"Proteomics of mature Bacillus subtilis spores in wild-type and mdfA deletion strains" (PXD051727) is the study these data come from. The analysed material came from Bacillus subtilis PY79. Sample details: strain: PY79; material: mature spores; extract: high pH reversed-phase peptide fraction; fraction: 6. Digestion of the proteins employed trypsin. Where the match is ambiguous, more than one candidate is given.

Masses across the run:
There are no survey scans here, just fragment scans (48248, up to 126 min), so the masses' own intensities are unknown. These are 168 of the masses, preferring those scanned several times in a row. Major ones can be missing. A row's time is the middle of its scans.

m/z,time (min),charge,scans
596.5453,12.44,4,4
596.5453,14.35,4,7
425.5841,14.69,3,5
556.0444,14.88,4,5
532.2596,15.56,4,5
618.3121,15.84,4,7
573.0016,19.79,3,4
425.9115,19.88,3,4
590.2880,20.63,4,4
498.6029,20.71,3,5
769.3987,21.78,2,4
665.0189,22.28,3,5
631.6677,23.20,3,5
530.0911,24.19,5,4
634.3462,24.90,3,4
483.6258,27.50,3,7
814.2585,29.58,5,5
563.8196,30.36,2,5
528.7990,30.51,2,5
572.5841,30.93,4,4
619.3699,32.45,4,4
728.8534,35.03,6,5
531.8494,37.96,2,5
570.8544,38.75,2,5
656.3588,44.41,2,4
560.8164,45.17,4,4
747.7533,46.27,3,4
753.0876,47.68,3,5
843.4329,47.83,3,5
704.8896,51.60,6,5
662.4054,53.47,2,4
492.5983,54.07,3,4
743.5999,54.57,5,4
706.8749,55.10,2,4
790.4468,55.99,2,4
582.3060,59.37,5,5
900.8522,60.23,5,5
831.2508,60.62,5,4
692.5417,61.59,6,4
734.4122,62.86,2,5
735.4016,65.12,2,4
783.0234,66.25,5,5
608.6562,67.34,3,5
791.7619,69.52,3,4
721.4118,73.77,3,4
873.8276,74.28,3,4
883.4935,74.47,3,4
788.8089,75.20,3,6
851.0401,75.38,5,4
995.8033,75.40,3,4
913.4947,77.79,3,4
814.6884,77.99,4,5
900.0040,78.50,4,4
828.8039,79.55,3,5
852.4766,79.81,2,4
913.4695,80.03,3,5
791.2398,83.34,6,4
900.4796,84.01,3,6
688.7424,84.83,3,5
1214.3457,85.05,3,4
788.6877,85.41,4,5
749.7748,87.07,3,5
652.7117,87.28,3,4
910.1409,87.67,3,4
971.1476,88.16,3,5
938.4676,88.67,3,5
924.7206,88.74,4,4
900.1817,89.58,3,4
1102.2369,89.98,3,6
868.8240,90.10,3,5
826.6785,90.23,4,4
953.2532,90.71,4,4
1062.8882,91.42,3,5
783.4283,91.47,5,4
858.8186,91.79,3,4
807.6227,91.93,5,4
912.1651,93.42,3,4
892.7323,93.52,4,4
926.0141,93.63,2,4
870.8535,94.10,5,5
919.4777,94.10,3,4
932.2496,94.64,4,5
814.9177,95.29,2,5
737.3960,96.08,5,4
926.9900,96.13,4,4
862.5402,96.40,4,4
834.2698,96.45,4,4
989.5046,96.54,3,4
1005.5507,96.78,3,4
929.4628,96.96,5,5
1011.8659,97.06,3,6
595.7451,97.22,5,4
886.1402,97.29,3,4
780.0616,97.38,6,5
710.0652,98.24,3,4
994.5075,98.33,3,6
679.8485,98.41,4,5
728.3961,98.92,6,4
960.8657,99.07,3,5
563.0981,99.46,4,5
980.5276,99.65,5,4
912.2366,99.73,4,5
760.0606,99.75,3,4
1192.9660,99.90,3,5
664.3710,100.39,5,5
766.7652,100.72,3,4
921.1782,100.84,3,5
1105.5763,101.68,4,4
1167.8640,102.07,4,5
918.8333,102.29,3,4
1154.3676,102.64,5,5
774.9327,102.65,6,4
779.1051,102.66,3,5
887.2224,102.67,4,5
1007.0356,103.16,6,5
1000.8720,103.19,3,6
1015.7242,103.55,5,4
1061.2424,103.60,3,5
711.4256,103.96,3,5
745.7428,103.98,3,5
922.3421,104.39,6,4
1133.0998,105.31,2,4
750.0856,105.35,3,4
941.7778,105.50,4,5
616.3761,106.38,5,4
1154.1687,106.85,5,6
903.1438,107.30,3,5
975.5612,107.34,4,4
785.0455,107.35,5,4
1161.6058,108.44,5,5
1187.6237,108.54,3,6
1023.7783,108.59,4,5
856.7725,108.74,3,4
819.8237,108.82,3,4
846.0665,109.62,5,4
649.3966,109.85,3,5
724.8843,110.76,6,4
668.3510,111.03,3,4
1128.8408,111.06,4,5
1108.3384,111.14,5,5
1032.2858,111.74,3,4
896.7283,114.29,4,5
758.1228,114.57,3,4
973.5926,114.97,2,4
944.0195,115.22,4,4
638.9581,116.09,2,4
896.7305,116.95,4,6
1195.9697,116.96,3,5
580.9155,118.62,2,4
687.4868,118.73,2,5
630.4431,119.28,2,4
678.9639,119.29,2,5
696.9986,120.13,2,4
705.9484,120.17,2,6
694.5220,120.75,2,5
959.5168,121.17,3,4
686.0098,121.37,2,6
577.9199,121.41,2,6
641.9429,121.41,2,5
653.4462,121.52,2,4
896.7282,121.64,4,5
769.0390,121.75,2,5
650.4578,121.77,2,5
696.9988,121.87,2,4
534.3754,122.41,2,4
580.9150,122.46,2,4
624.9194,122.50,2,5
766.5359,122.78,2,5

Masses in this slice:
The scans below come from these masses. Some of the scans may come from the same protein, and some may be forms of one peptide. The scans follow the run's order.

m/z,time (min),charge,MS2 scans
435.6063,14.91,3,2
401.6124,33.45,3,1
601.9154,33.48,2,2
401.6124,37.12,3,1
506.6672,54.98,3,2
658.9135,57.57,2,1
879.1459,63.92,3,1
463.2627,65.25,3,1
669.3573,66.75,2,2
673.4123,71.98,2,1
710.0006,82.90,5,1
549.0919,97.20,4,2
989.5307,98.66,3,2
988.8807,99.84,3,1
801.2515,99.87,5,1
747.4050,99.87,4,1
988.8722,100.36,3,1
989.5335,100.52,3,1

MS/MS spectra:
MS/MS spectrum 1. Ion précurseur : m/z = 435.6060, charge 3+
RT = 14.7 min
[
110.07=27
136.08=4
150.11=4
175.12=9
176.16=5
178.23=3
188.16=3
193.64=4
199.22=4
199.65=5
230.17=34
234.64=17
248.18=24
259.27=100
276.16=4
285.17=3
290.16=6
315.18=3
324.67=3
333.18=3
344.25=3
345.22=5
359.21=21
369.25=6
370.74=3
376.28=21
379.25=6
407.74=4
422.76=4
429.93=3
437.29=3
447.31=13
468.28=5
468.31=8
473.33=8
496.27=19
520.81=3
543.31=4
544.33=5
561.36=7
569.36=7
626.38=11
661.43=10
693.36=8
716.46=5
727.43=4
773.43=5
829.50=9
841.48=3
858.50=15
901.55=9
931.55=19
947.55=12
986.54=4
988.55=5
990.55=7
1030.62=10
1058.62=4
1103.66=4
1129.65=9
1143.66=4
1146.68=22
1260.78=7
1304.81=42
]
Best match: [TMT6plex]-RVTGTNAK[TMT6plex]
Confidence: 99%
Fragment annotation: b1++ at 193.64; cleaved tag at 230.17; y1 at 376.28; prec-NH3+++ at 429.93; y2 at 447.31; b2-NH3 at 468.31; y3-NH3 at 544.33; y3 at 561.36; b3-NH3 at 569.36; b4-NH3 at 626.38; b5-NH3 at 727.43; b6-NH3 at 841.48; b6 at 858.50; prec at 1304.81

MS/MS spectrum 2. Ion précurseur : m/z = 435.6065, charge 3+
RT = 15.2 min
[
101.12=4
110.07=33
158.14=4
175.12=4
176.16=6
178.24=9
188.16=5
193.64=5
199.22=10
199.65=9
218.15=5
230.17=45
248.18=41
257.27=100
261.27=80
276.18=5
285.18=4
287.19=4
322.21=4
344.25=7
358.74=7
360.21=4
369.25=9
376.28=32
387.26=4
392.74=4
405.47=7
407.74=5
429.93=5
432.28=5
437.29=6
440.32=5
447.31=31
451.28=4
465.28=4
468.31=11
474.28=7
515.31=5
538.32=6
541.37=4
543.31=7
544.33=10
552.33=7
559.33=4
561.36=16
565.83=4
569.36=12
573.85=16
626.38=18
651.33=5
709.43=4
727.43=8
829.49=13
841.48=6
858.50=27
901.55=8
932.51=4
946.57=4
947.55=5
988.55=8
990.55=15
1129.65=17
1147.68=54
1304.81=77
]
The same precursor as scan 1. The peaks in common include that scan's b1++, b6, y1, y2 and y3.
Best match: [TMT6plex]-RVTGTNAK[TMT6plex]
Confidence: 99%
Fragment annotation: b1++ at 193.64; cleaved tag at 230.17; b3-NH3++ at 285.18; b4++ at 322.21; y1 at 376.28; prec-NH3+++ at 429.93; y2 at 447.31; b7++ at 465.28; b2-NH3 at 468.31; y3-NH3 at 544.33; y3 at 561.36; b3-NH3 at 569.36; b4-NH3 at 626.38; b5-NH3 at 727.43; b6-NH3 at 841.48; b6 at 858.50; prec at 1304.81

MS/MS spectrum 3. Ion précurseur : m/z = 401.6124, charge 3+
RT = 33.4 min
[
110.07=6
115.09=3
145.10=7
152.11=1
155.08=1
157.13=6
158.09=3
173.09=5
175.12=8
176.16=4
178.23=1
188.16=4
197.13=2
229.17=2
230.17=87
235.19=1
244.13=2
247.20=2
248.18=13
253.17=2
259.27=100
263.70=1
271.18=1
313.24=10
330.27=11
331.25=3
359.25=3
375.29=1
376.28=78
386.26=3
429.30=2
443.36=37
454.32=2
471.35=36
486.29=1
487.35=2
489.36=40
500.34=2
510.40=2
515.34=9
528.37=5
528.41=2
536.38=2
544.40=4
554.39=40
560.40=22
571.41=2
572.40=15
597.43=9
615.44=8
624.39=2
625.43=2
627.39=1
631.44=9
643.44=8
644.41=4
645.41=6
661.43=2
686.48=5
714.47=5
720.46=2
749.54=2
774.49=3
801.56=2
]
Best match: K[TMT6plex]LTAAIK[TMT6plex]
Confidence: 80%
Fragment annotation: int. TA-CO at 145.10; int. TA-H2O at 155.08; int. TA at 173.09; cleaved tag at 230.17; int. TAA at 244.13; a1 at 330.27; y1-NH3 at 359.25; y1 at 376.28; a2 at 443.36; b2-NH3 at 454.32; b2 at 471.35; y2 at 489.36; a3 at 544.40; b3-H2O at 554.39; y3 at 560.40; b3 at 572.40; a4 at 615.44; b4-H2O at 625.43; y4 at 631.44; b4 at 643.44; a5 at 686.48; b5 at 714.47

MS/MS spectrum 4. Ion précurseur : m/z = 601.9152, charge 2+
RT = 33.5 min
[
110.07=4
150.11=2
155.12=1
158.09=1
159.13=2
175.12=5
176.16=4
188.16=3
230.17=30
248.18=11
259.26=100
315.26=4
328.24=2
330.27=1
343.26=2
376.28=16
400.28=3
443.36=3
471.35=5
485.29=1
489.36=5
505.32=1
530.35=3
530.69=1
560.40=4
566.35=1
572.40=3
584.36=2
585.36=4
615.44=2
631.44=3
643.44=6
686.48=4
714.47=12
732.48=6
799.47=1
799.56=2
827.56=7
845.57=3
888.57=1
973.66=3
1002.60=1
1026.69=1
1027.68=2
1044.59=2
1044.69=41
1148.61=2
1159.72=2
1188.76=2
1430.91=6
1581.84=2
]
Best match: K[TMT6plex]LTAAIK[TMT6plex]
Confidence: 80%
Next best: [TMT6plex]-KLTAAIK[TMT6plex] 10%
The fragments leave the site open.
Fragment annotation (top candidate): cleaved tag at 230.17; a1 at 330.27; y1 at 376.28; a2 at 443.36; b2 at 471.35; y2 at 489.36; y3 at 560.40; b3 at 572.40; a4 at 615.44; y4 at 631.44; b4 at 643.44; a5 at 686.48; b5 at 714.47; y5 at 732.48; a6 at 799.56; b6 at 827.56; y6 at 845.57

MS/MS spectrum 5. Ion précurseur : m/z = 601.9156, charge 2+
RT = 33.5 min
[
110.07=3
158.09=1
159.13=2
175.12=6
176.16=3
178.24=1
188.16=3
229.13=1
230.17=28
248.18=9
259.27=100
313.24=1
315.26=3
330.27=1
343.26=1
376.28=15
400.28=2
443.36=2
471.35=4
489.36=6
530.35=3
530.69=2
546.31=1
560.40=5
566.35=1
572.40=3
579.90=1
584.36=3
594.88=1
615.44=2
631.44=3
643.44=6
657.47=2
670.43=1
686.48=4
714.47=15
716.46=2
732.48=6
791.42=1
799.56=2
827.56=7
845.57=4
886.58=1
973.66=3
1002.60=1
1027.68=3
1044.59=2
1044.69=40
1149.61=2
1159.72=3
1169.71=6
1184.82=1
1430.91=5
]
Best match: K[TMT6plex]LTAAIK[TMT6plex]
Confidence: 75%
Next best: [TMT6plex]-KLTAAIK[TMT6plex] 15%
The fragments leave the site open.
Fragment annotation (top candidate): cleaved tag at 230.17; a1 at 330.27; y1 at 376.28; a2 at 443.36; b2 at 471.35; y2 at 489.36; y3 at 560.40; b3 at 572.40; a4 at 615.44; y4 at 631.44; b4 at 643.44; a5 at 686.48; b5 at 714.47; y5 at 732.48; a6 at 799.56; b6 at 827.56; y6 at 845.57

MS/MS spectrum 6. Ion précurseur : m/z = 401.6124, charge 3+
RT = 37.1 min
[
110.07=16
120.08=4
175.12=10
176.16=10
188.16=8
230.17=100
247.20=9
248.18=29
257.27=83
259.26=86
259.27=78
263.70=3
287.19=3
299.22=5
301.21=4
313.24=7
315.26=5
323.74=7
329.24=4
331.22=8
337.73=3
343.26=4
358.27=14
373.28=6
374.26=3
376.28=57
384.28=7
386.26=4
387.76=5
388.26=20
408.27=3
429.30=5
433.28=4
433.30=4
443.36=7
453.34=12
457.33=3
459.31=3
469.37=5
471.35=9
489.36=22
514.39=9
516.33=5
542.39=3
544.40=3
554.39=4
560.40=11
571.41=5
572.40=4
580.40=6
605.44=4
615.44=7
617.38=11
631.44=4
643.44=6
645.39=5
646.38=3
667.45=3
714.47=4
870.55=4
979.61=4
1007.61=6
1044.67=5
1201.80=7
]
Best match: K[TMT6plex]LTAAIK[TMT6plex]
Confidence: 45%
Next best: [TMT6plex]-KLTAAIK[TMT6plex] 40%
The fragments leave the site open.
Fragment annotation (top candidate): cleaved tag at 230.17; y1-H2O at 358.27; y1 at 376.28; a2 at 443.36; b2-H2O at 453.34; b2 at 471.35; y2 at 489.36; y3-H2O at 542.39; a3 at 544.40; b3-H2O at 554.39; y3 at 560.40; b3 at 572.40; a4 at 615.44; y4 at 631.44; b4 at 643.44; b5 at 714.47

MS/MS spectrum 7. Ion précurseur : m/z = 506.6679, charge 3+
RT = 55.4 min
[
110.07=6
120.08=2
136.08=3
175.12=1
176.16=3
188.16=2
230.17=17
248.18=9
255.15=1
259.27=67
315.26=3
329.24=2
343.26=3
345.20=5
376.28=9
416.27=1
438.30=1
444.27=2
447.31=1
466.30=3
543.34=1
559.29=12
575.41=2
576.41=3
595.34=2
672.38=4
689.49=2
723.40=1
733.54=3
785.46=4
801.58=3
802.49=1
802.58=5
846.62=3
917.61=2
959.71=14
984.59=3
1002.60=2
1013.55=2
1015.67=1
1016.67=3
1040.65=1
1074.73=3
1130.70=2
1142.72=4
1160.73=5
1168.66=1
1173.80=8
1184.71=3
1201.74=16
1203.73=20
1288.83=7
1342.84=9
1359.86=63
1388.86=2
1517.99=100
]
Best match: [TMT6plex]-DVDLLK[TMT6plex]K[TMT6plex]
Confidence: 99%
Fragment annotation: cleaved tag at 230.17; b1 at 345.20; y1 at 376.28; a2 at 416.27; b2 at 444.27; b3 at 559.29; b4 at 672.38; y2 at 733.54; b5 at 785.46; y3 at 846.62; y4 at 959.71; y5 at 1074.73; b6 at 1142.72; y6 at 1173.80; prec at 1517.99

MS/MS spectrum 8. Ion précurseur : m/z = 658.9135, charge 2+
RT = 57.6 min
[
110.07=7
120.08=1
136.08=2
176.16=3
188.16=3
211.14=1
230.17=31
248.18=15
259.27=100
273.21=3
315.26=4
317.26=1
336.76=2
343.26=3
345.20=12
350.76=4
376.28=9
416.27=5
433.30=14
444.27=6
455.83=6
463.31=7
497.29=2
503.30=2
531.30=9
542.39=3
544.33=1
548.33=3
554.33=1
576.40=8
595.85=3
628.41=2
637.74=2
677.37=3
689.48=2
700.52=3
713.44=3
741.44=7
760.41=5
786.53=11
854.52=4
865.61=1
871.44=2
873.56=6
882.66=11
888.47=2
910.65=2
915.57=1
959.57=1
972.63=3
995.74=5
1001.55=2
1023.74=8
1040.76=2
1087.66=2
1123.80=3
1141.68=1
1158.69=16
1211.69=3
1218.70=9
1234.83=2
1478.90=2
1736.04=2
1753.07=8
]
Best match: [TMT6plex]-DVSPLLSK[TMT6plex]
Confidence: 99%
Fragment annotation: cleaved tag at 230.17; b1 at 345.20; y1 at 376.28; a2 at 416.27; b2 at 444.27; y2 at 463.31; a3 at 503.30; b3 at 531.30; y3 at 576.40; y4 at 689.48; a5 at 713.44; b5 at 741.44; y5 at 786.53; b6 at 854.52; y6 at 873.56; y7 at 972.63

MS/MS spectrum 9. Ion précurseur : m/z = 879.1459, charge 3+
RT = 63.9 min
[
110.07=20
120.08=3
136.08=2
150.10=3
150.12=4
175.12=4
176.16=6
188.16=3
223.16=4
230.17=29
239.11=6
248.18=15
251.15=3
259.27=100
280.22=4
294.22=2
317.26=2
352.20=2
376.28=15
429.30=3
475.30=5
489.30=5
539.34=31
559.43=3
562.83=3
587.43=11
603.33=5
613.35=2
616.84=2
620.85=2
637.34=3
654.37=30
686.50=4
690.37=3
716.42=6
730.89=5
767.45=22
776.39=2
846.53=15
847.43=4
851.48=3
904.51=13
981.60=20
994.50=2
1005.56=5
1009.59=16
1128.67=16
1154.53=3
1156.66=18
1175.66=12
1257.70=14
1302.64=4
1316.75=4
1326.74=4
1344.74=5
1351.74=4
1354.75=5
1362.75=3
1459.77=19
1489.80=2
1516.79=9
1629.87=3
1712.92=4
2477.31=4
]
Best match: [TMT6plex]-K[TMT6plex]VC[Carbamidomethyl]YFTSN[Deamidated]GITHIDYK[TMT6plex] picked at isotope +1
Confidence: 90%
Fragment annotation: H immonium at 110.07; F immonium at 120.08; Y immonium at 136.08; int. HI-CO at 223.16; cleaved tag at 230.17; int. TH at 239.11; int. HI at 251.15; b1++ at 294.22; int. ITH at 352.20; y1 at 376.28; y2 at 539.34; a1 at 559.43; b1 at 587.43; y3-NH3 at 637.34; y3 at 654.37; b2 at 686.50; y11-H2O++ at 730.89; y4 at 767.45; b3 at 846.53; y5 at 904.51; a4 at 981.60; y6 at 1005.56; b4 at 1009.59; a5 at 1128.67; b5 at 1156.66; y8 at 1175.66; b6 at 1257.70; a7 at 1316.75; b7-H2O at 1326.74; b7 at 1344.74; b8 at 1459.77; b9 at 1516.79; b10 at 1629.87; b11-H2O at 1712.92

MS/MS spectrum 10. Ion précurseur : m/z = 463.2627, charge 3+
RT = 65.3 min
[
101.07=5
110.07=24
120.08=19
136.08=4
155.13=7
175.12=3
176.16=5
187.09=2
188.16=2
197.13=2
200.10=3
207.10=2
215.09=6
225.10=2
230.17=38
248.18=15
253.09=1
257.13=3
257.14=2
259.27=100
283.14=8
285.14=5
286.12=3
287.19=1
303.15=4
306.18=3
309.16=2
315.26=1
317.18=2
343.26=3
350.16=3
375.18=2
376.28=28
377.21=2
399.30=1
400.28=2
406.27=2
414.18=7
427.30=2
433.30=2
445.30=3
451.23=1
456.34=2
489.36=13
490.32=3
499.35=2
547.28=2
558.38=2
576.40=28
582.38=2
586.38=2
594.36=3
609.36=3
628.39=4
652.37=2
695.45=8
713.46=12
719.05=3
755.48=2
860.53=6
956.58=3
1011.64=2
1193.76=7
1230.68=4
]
Best match: no peptide assigned

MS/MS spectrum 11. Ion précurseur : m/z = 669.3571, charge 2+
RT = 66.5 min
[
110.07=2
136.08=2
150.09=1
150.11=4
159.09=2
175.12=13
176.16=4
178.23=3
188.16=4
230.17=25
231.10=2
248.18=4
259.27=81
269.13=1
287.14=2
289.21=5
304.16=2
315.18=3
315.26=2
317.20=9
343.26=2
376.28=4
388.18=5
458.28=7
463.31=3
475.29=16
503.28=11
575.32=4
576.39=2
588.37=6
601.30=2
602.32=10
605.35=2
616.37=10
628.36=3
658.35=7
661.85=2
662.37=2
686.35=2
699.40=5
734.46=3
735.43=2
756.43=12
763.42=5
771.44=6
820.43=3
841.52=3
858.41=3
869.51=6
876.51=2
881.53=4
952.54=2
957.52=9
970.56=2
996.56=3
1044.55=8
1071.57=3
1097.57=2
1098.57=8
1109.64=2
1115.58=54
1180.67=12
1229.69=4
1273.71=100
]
Best match: [TMT6plex]-SWLM[Oxidation]GLTER
Confidence: 99%
Fragment annotation: W immonium at 159.09; y1 at 175.12; cleaved tag at 230.17; y2-NH3 at 287.14; a1 at 289.21; y2 at 304.16; b1 at 317.20; y3-NH3 at 388.18; a2 at 475.29; b2 at 503.28; y5 at 575.32; a3 at 588.37; b3 at 616.37; y6-CH4SO at 658.35; b4-CH4SO at 699.40; b5-CH4SO at 756.43; y7-CH4SO at 771.44; b5 at 820.43; b6-CH4SO at 869.51; y8-CH4SO at 957.52; b7-CH4SO at 970.56
Likely co-fragmented peptide: [TMT6plex]-LDFGTISK[TMT6plex]/2 at m/z 669.90, with y1 at 376.28; b2 at 458.28; y2 at 463.31; y3 at 576.39; b3 at 605.35; b4 at 662.37; y5 at 734.46; b5 at 763.42; b6 at 876.51; y6 at 881.53; y7 at 996.56

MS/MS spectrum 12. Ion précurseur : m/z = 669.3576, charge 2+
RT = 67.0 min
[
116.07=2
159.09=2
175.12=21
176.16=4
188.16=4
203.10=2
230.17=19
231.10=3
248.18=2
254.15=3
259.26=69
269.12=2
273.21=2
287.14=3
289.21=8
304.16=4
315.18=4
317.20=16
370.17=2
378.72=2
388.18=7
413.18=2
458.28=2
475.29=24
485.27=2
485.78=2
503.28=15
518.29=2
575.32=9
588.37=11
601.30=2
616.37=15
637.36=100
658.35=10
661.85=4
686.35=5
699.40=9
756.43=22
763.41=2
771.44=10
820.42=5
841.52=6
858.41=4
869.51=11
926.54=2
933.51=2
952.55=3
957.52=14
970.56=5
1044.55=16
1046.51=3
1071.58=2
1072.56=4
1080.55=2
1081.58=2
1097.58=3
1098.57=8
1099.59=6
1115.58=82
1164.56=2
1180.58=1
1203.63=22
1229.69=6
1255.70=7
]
Same precursor as scan 11. Recurring here: scan 11's b1, b2, b3, b5, y1, y2 and y5.
Best match: [TMT6plex]-SWLM[Oxidation]GLTER
Confidence: 99%
Fragment annotation: W immonium at 159.09; y1 at 175.12; cleaved tag at 230.17; y2-NH3 at 287.14; a1 at 289.21; y2 at 304.16; b1 at 317.20; y3-NH3 at 388.18; a2 at 475.29; b2-H2O at 485.27; b2 at 503.28; y4 at 518.29; y5 at 575.32; a3 at 588.37; b3 at 616.37; prec-CH4SO++ at 637.36; y6-CH4SO at 658.35; b4-CH4SO at 699.40; b5-CH4SO at 756.43; b4 at 763.41; y7-CH4SO at 771.44; b5 at 820.42; b6-CH4SO at 869.51; b6 at 933.51; y8-CH4SO at 957.52; b7-CH4SO at 970.56

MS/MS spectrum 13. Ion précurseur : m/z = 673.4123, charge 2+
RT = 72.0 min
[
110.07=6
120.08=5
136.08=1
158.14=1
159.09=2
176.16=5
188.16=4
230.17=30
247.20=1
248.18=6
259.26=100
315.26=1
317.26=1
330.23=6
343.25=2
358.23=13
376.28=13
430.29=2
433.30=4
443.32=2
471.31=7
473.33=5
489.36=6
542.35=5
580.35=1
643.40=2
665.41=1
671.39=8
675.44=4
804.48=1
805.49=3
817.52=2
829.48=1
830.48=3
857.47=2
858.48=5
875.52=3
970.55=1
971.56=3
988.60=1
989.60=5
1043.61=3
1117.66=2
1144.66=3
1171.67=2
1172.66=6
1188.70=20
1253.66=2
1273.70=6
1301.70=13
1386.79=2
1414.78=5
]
Best match: [TMT6plex]-QLAEWLK[TMT6plex]
Confidence: 90%
Fragment annotation: W immonium at 159.09; cleaved tag at 230.17; a1 at 330.23; b1 at 358.23; y1 at 376.28; a2 at 443.32; b2 at 471.31; y2 at 489.36; b3 at 542.35; a4 at 643.40; b4 at 671.39; y3 at 675.44; y4 at 804.48; a5 at 829.48; b5 at 857.47; y5 at 875.52; b6 at 970.55; y6 at 988.60

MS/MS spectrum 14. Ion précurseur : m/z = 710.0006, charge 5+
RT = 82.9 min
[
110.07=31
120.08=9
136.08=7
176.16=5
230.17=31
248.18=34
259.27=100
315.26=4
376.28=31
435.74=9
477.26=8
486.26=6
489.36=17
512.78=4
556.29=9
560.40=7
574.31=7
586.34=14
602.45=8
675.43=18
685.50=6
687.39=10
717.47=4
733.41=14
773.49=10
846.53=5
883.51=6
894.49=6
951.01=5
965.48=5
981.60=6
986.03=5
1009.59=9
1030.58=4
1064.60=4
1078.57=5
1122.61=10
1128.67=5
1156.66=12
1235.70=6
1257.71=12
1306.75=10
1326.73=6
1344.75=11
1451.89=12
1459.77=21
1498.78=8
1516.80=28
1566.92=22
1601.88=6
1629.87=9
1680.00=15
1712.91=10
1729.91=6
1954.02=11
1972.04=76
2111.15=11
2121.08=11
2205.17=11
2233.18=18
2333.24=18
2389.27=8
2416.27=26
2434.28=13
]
Best match: [TMT6plex]-K[TMT6plex]VC[Carbamidomethyl]YFTSNGITHIDYK[TMT6plex]DVDLLK[TMT6plex]
Confidence: 99%
Fragment annotation: H immonium at 110.07; F immonium at 120.08; Y immonium at 136.08; cleaved tag at 230.17; y1 at 376.28; y2 at 489.36; y3 at 602.45; int. K[TMT6plex]DVD at 687.39; y4 at 717.47; b3 at 846.53; a4 at 981.60; b4 at 1009.59; a5 at 1128.67; b5 at 1156.66; b6 at 1257.71; b7-H2O at 1326.73; b7 at 1344.75; y8 at 1451.89; b9-NH3 at 1498.78; y9 at 1566.92; y10 at 1680.00; b11-NH3 at 1712.91
Likely co-fragmented peptide: [TMT6plex]-K[TMT6plex]ADEYGIAMVFTGIR/3 at m/z 710.40, with b3 at 773.49; y8 at 894.49; y10 at 1064.60; b7 at 1235.70; b8 at 1306.75

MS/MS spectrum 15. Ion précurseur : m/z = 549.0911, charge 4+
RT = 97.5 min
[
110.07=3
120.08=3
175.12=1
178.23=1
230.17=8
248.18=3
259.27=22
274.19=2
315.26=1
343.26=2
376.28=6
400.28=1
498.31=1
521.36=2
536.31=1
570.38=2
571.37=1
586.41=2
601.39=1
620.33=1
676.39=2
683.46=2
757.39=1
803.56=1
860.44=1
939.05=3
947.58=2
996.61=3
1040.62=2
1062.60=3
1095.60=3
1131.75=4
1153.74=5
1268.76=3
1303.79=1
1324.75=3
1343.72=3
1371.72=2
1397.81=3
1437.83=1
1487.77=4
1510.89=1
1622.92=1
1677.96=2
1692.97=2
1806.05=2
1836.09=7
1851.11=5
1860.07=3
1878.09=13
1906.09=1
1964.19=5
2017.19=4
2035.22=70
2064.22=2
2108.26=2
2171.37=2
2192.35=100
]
Best match: none found

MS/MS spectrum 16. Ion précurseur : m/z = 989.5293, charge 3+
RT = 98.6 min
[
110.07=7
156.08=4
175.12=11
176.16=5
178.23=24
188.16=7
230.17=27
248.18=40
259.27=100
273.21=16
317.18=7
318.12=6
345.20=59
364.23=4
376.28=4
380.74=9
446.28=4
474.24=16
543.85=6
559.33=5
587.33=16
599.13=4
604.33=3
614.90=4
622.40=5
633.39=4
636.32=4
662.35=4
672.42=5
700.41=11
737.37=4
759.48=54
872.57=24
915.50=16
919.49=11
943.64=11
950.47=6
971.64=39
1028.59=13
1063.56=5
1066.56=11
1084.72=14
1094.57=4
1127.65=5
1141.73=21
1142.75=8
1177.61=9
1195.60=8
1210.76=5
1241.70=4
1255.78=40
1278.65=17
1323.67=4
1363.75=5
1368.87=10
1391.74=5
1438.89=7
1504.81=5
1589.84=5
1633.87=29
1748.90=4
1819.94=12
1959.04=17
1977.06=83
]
Best match: [TMT6plex]-K[TMT6plex]GDIVIGNLSWQ[Deamidated]EFSAVSESALR picked at isotope +1
Confidence: 55%
Next best: [TMT6plex]-K[TMT6plex]GDIVIGN[Deamidated]LSWQEFSAVSESALR picked at isotope +1 10%
Fragment annotation (top candidate): y1 at 175.12; cleaved tag at 230.17; y4 at 446.28; y6 at 662.35; b3 at 759.48; b4 at 872.57; y9 at 919.49; a5 at 943.64; b5 at 971.64; y10 at 1066.56; b6 at 1084.72; b7 at 1141.73; y11-H2O at 1177.61; y11 at 1195.60; b8 at 1255.78; b9 at 1368.87; b10-NH3 at 1438.89

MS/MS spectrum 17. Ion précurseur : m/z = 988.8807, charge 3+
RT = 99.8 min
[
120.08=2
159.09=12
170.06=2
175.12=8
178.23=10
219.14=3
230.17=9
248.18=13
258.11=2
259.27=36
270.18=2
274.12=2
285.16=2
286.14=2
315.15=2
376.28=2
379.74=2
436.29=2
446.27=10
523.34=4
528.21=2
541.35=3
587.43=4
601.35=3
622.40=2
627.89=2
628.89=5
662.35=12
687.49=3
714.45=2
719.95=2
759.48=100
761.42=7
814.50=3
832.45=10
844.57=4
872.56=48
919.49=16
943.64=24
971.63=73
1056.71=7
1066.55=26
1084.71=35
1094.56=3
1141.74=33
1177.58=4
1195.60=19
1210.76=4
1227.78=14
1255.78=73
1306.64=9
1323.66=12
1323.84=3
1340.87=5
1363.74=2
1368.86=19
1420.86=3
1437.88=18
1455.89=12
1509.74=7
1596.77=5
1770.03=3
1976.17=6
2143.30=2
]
Best match: [TMT6plex]-K[TMT6plex]GDIVIGNLSWQEFSAVSESALR
Confidence: 99%
Fragment annotation: F immonium at 120.08; W immonium at 159.09; y1 at 175.12; cleaved tag at 230.17; int. QE at 258.11; int. VIG at 270.18; int. SW at 274.12; int. IGN at 285.16; int. GDI at 286.14; int. WQ at 315.15; y4 at 446.27; b1 at 587.43; y6 at 662.35; b3 at 759.48; y7 at 761.42; y8 at 832.45; a4 at 844.57; b4 at 872.56; y9 at 919.49; a5 at 943.64; b5 at 971.63; a6 at 1056.71; y10 at 1066.55; b6 at 1084.71; b7 at 1141.74; y11-H2O at 1177.58; y11 at 1195.60; a8 at 1227.78; b8 at 1255.78; y12-NH3 at 1306.64; y12 at 1323.66; a9 at 1340.87; b9 at 1368.86; b10-H2O at 1437.88; b10 at 1455.89; y13 at 1509.74; y14 at 1596.77; b12 at 1770.03

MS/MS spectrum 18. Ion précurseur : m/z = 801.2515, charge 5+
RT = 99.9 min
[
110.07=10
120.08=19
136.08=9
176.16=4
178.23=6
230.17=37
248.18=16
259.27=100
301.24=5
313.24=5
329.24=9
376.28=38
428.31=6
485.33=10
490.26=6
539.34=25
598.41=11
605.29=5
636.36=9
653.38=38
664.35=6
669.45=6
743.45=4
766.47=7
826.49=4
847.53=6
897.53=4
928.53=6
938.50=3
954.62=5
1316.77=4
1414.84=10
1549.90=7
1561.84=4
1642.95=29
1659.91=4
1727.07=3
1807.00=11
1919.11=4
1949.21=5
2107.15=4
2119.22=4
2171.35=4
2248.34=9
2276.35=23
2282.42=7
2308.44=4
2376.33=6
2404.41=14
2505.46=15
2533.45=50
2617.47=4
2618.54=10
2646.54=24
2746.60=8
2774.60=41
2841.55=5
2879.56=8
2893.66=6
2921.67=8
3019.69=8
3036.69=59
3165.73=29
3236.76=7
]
Best match: [TMT6plex]-VVGIAGSDEK[TMT6plex]IDYLK[TMT6plex]QELQFDEAINYK[TMT6plex]
Confidence: 99%
Fragment annotation: F immonium at 120.08; Y immonium at 136.08; cleaved tag at 230.17; a1 at 301.24; b1 at 329.24; y1 at 376.28; b2 at 428.31; b3 at 485.33; y2 at 539.34; b4 at 598.41; y3-NH3 at 636.36; y3 at 653.38; b5 at 669.45; y4 at 766.47; b8 at 928.53; b10 at 1414.84; b12 at 1642.95; b14 at 1919.11; b15 at 2276.35; b16 at 2404.41; a17 at 2505.46; b17 at 2533.45; a18 at 2618.54; b18 at 2646.54; a19 at 2746.60; b19 at 2774.60; a20 at 2893.66; b20 at 2921.67; b21-NH3 at 3019.69; b21 at 3036.69; b22 at 3165.73; b23 at 3236.76

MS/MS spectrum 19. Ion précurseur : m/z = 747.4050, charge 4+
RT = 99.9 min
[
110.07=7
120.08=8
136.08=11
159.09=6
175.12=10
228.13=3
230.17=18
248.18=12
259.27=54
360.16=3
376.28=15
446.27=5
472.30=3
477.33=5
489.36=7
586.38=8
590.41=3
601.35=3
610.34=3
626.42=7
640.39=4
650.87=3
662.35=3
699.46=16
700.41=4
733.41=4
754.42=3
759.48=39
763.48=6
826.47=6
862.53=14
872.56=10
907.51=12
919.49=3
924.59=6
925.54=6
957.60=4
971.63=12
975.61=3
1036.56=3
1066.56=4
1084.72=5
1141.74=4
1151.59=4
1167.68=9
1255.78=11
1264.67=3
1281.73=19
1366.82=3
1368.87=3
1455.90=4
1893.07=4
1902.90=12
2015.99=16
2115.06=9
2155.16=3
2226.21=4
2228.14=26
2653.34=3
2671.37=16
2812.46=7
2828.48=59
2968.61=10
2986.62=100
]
Relative to scan 17, the neutral mass is about 21.97 Da heavier. Recurring here: scan 17's b8, b9, b10, y1, y4, y6, y9 and y10.
Best match: [TMT6plex]-K[TMT6plex]GDIVIGNLSWQEFSAVSESALR and a sodium ion in place of a proton (+21.982 Da), position not fixed by the fragments
Confidence: 90%
Fragment annotation: F immonium at 120.08; W immonium at 159.09; y1 at 175.12; cleaved tag at 230.17; y4 at 446.27; y6 at 662.35; b3 at 759.48; b4 at 872.56; y9 at 919.49; b5 at 971.63; y10 at 1066.56; b6 at 1084.72; b7 at 1141.74; b8 at 1255.78; b9 at 1368.87; b10 at 1455.90; y17 at 1902.90; y18 at 2015.99; y19 at 2115.06; b15 at 2155.16; b16 at 2226.21; y20 at 2228.14; prec at 2986.62

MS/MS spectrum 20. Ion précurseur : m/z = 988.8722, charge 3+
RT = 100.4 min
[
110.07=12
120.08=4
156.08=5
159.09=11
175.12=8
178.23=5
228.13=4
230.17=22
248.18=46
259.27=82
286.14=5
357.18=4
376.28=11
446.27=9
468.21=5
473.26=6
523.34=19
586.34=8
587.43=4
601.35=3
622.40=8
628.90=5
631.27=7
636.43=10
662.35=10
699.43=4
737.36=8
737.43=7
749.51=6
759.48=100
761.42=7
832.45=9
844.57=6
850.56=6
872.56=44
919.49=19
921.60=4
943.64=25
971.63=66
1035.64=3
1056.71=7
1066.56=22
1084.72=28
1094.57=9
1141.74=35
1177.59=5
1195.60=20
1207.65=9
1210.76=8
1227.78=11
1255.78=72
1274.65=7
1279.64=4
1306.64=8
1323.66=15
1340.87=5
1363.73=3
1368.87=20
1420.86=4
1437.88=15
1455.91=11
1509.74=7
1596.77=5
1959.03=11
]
The same precursor as scan 17. The peaks in common include that scan's y7, y8, y9, y10, y11, y12, y13 and y14.
Best match: [TMT6plex]-K[TMT6plex]GDIVIGNLSWQEFSAVSESALR
Confidence: 90%
Fragment annotation: F immonium at 120.08; W immonium at 159.09; y1 at 175.12; int. NL at 228.13; cleaved tag at 230.17; int. GDI at 286.14; y4 at 446.27; b1 at 587.43; y6 at 662.35; b3 at 759.48; y7 at 761.42; y8 at 832.45; a4 at 844.57; b4 at 872.56; y9 at 919.49; a5 at 943.64; b5 at 971.63; y10 at 1066.56; b6 at 1084.72; b7 at 1141.74; y11-H2O at 1177.59; y11 at 1195.60; b8 at 1255.78; y12-NH3 at 1306.64; y12 at 1323.66; a9 at 1340.87; b9 at 1368.87; b10-H2O at 1437.88; b10 at 1455.91; y13 at 1509.74; y14 at 1596.77

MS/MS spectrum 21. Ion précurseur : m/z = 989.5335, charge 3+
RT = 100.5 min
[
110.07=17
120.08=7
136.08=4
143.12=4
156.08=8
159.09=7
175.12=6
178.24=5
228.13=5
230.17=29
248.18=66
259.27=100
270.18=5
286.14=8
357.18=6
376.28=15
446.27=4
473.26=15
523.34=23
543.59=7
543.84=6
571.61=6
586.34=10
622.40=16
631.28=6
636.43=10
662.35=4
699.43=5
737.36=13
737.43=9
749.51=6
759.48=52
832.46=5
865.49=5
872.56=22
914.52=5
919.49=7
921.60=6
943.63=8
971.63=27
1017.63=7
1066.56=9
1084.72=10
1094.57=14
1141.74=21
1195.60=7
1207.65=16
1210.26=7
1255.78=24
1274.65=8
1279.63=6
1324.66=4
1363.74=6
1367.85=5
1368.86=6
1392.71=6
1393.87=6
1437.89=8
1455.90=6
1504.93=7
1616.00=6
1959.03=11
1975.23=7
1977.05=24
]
Best match: [TMT6plex]-K[TMT6plex]GDIVIGNLSWQ[Deamidated]EFSAVSESALR picked at isotope +1
Confidence: 75%
Fragment annotation: F immonium at 120.08; W immonium at 159.09; y1 at 175.12; cleaved tag at 230.17; int. VIG at 270.18; int. GDI at 286.14; y4 at 446.27; y6 at 662.35; b3 at 759.48; y8 at 832.46; b4 at 872.56; y9 at 919.49; a5 at 943.63; b5 at 971.63; y10 at 1066.56; b6 at 1084.72; b7 at 1141.74; y11 at 1195.60; b8 at 1255.78; b9 at 1368.86; b10-H2O at 1437.89; b10 at 1455.90

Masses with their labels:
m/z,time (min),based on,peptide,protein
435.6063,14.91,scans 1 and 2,[TMT6plex]-RVTGTNAK[TMT6plex],rpsR
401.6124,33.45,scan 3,K[TMT6plex]LTAAIK[TMT6plex] (uncertain),"rpsR, if the peptide is right"
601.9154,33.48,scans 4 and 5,K[TMT6plex]LTAAIK[TMT6plex] (site uncertain),rpsR
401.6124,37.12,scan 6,K[TMT6plex]LTAAIK[TMT6plex] (site uncertain),rpsR
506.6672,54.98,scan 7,[TMT6plex]-DVDLLK[TMT6plex]K[TMT6plex],rpsR
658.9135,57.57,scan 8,[TMT6plex]-DVSPLLSK[TMT6plex],yqeC
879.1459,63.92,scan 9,[TMT6plex]-K[TMT6plex]VC[Carbamidomethyl]YFTSN[Deamidated]GITHIDYK[TMT6plex] picked at isotope +1,rpsR
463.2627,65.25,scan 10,unlabelled,-
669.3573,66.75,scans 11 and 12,[TMT6plex]-SWLM[Oxidation]GLTER,yqeC
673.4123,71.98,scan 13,[TMT6plex]-QLAEWLK[TMT6plex],yfmJ
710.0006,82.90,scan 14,[TMT6plex]-K[TMT6plex]VC[Carbamidomethyl]YFTSNGITHIDYK[TMT6plex]DVDLLK[TMT6plex],rpsR
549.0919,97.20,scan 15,unlabelled,-
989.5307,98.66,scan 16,[TMT6plex]-K[TMT6plex]GDIVIGNLSWQ[Deamidated]EFSAVSESALR picked at isotope +1 (uncertain),"yfmJ, if the peptide is right"
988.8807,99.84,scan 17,[TMT6plex]-K[TMT6plex]GDIVIGNLSWQEFSAVSESALR,yfmJ
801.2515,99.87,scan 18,[TMT6plex]-VVGIAGSDEK[TMT6plex]IDYLK[TMT6plex]QELQFDEAINYK[TMT6plex],yfmJ
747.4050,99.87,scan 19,"[TMT6plex]-K[TMT6plex]GDIVIGNLSWQEFSAVSESALR, carrying a sodium ion in place of a proton (+21.982 Da) at an undetermined site",yfmJ
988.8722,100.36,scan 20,[TMT6plex]-K[TMT6plex]GDIVIGNLSWQEFSAVSESALR,yfmJ
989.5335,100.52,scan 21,[TMT6plex]-K[TMT6plex]GDIVIGNLSWQ[Deamidated]EFSAVSESALR picked at isotope +1 (uncertain),"yfmJ, if the peptide is right"

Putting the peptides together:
- Scans 1, 2, 4, 5, 6, 7, 9 and 14: 5 peptides of Small ribosomal subunit protein bS18 (rpsR, P21475). These scans cover residues 14-36, 48-55 and 59-65 of its 79 residues. Scan 3 may belong here too.
- Scans 8, 11 and 12: 2 peptides of Putative 6-phosphogluconate dehydrogenase YqeC (yqeC, P54448). These scans cover residues 78-85 and 215-223 of its 297 residues.
- Scans 13, 17, 18, 19 and 20: 3 peptides of Putative NADP-dependent oxidoreductase YfmJ (yfmJ, O34812). These scans cover residues 88-110, 173-199 and 292-298 of its 339 residues. Scans 16 and 21 may belong here too.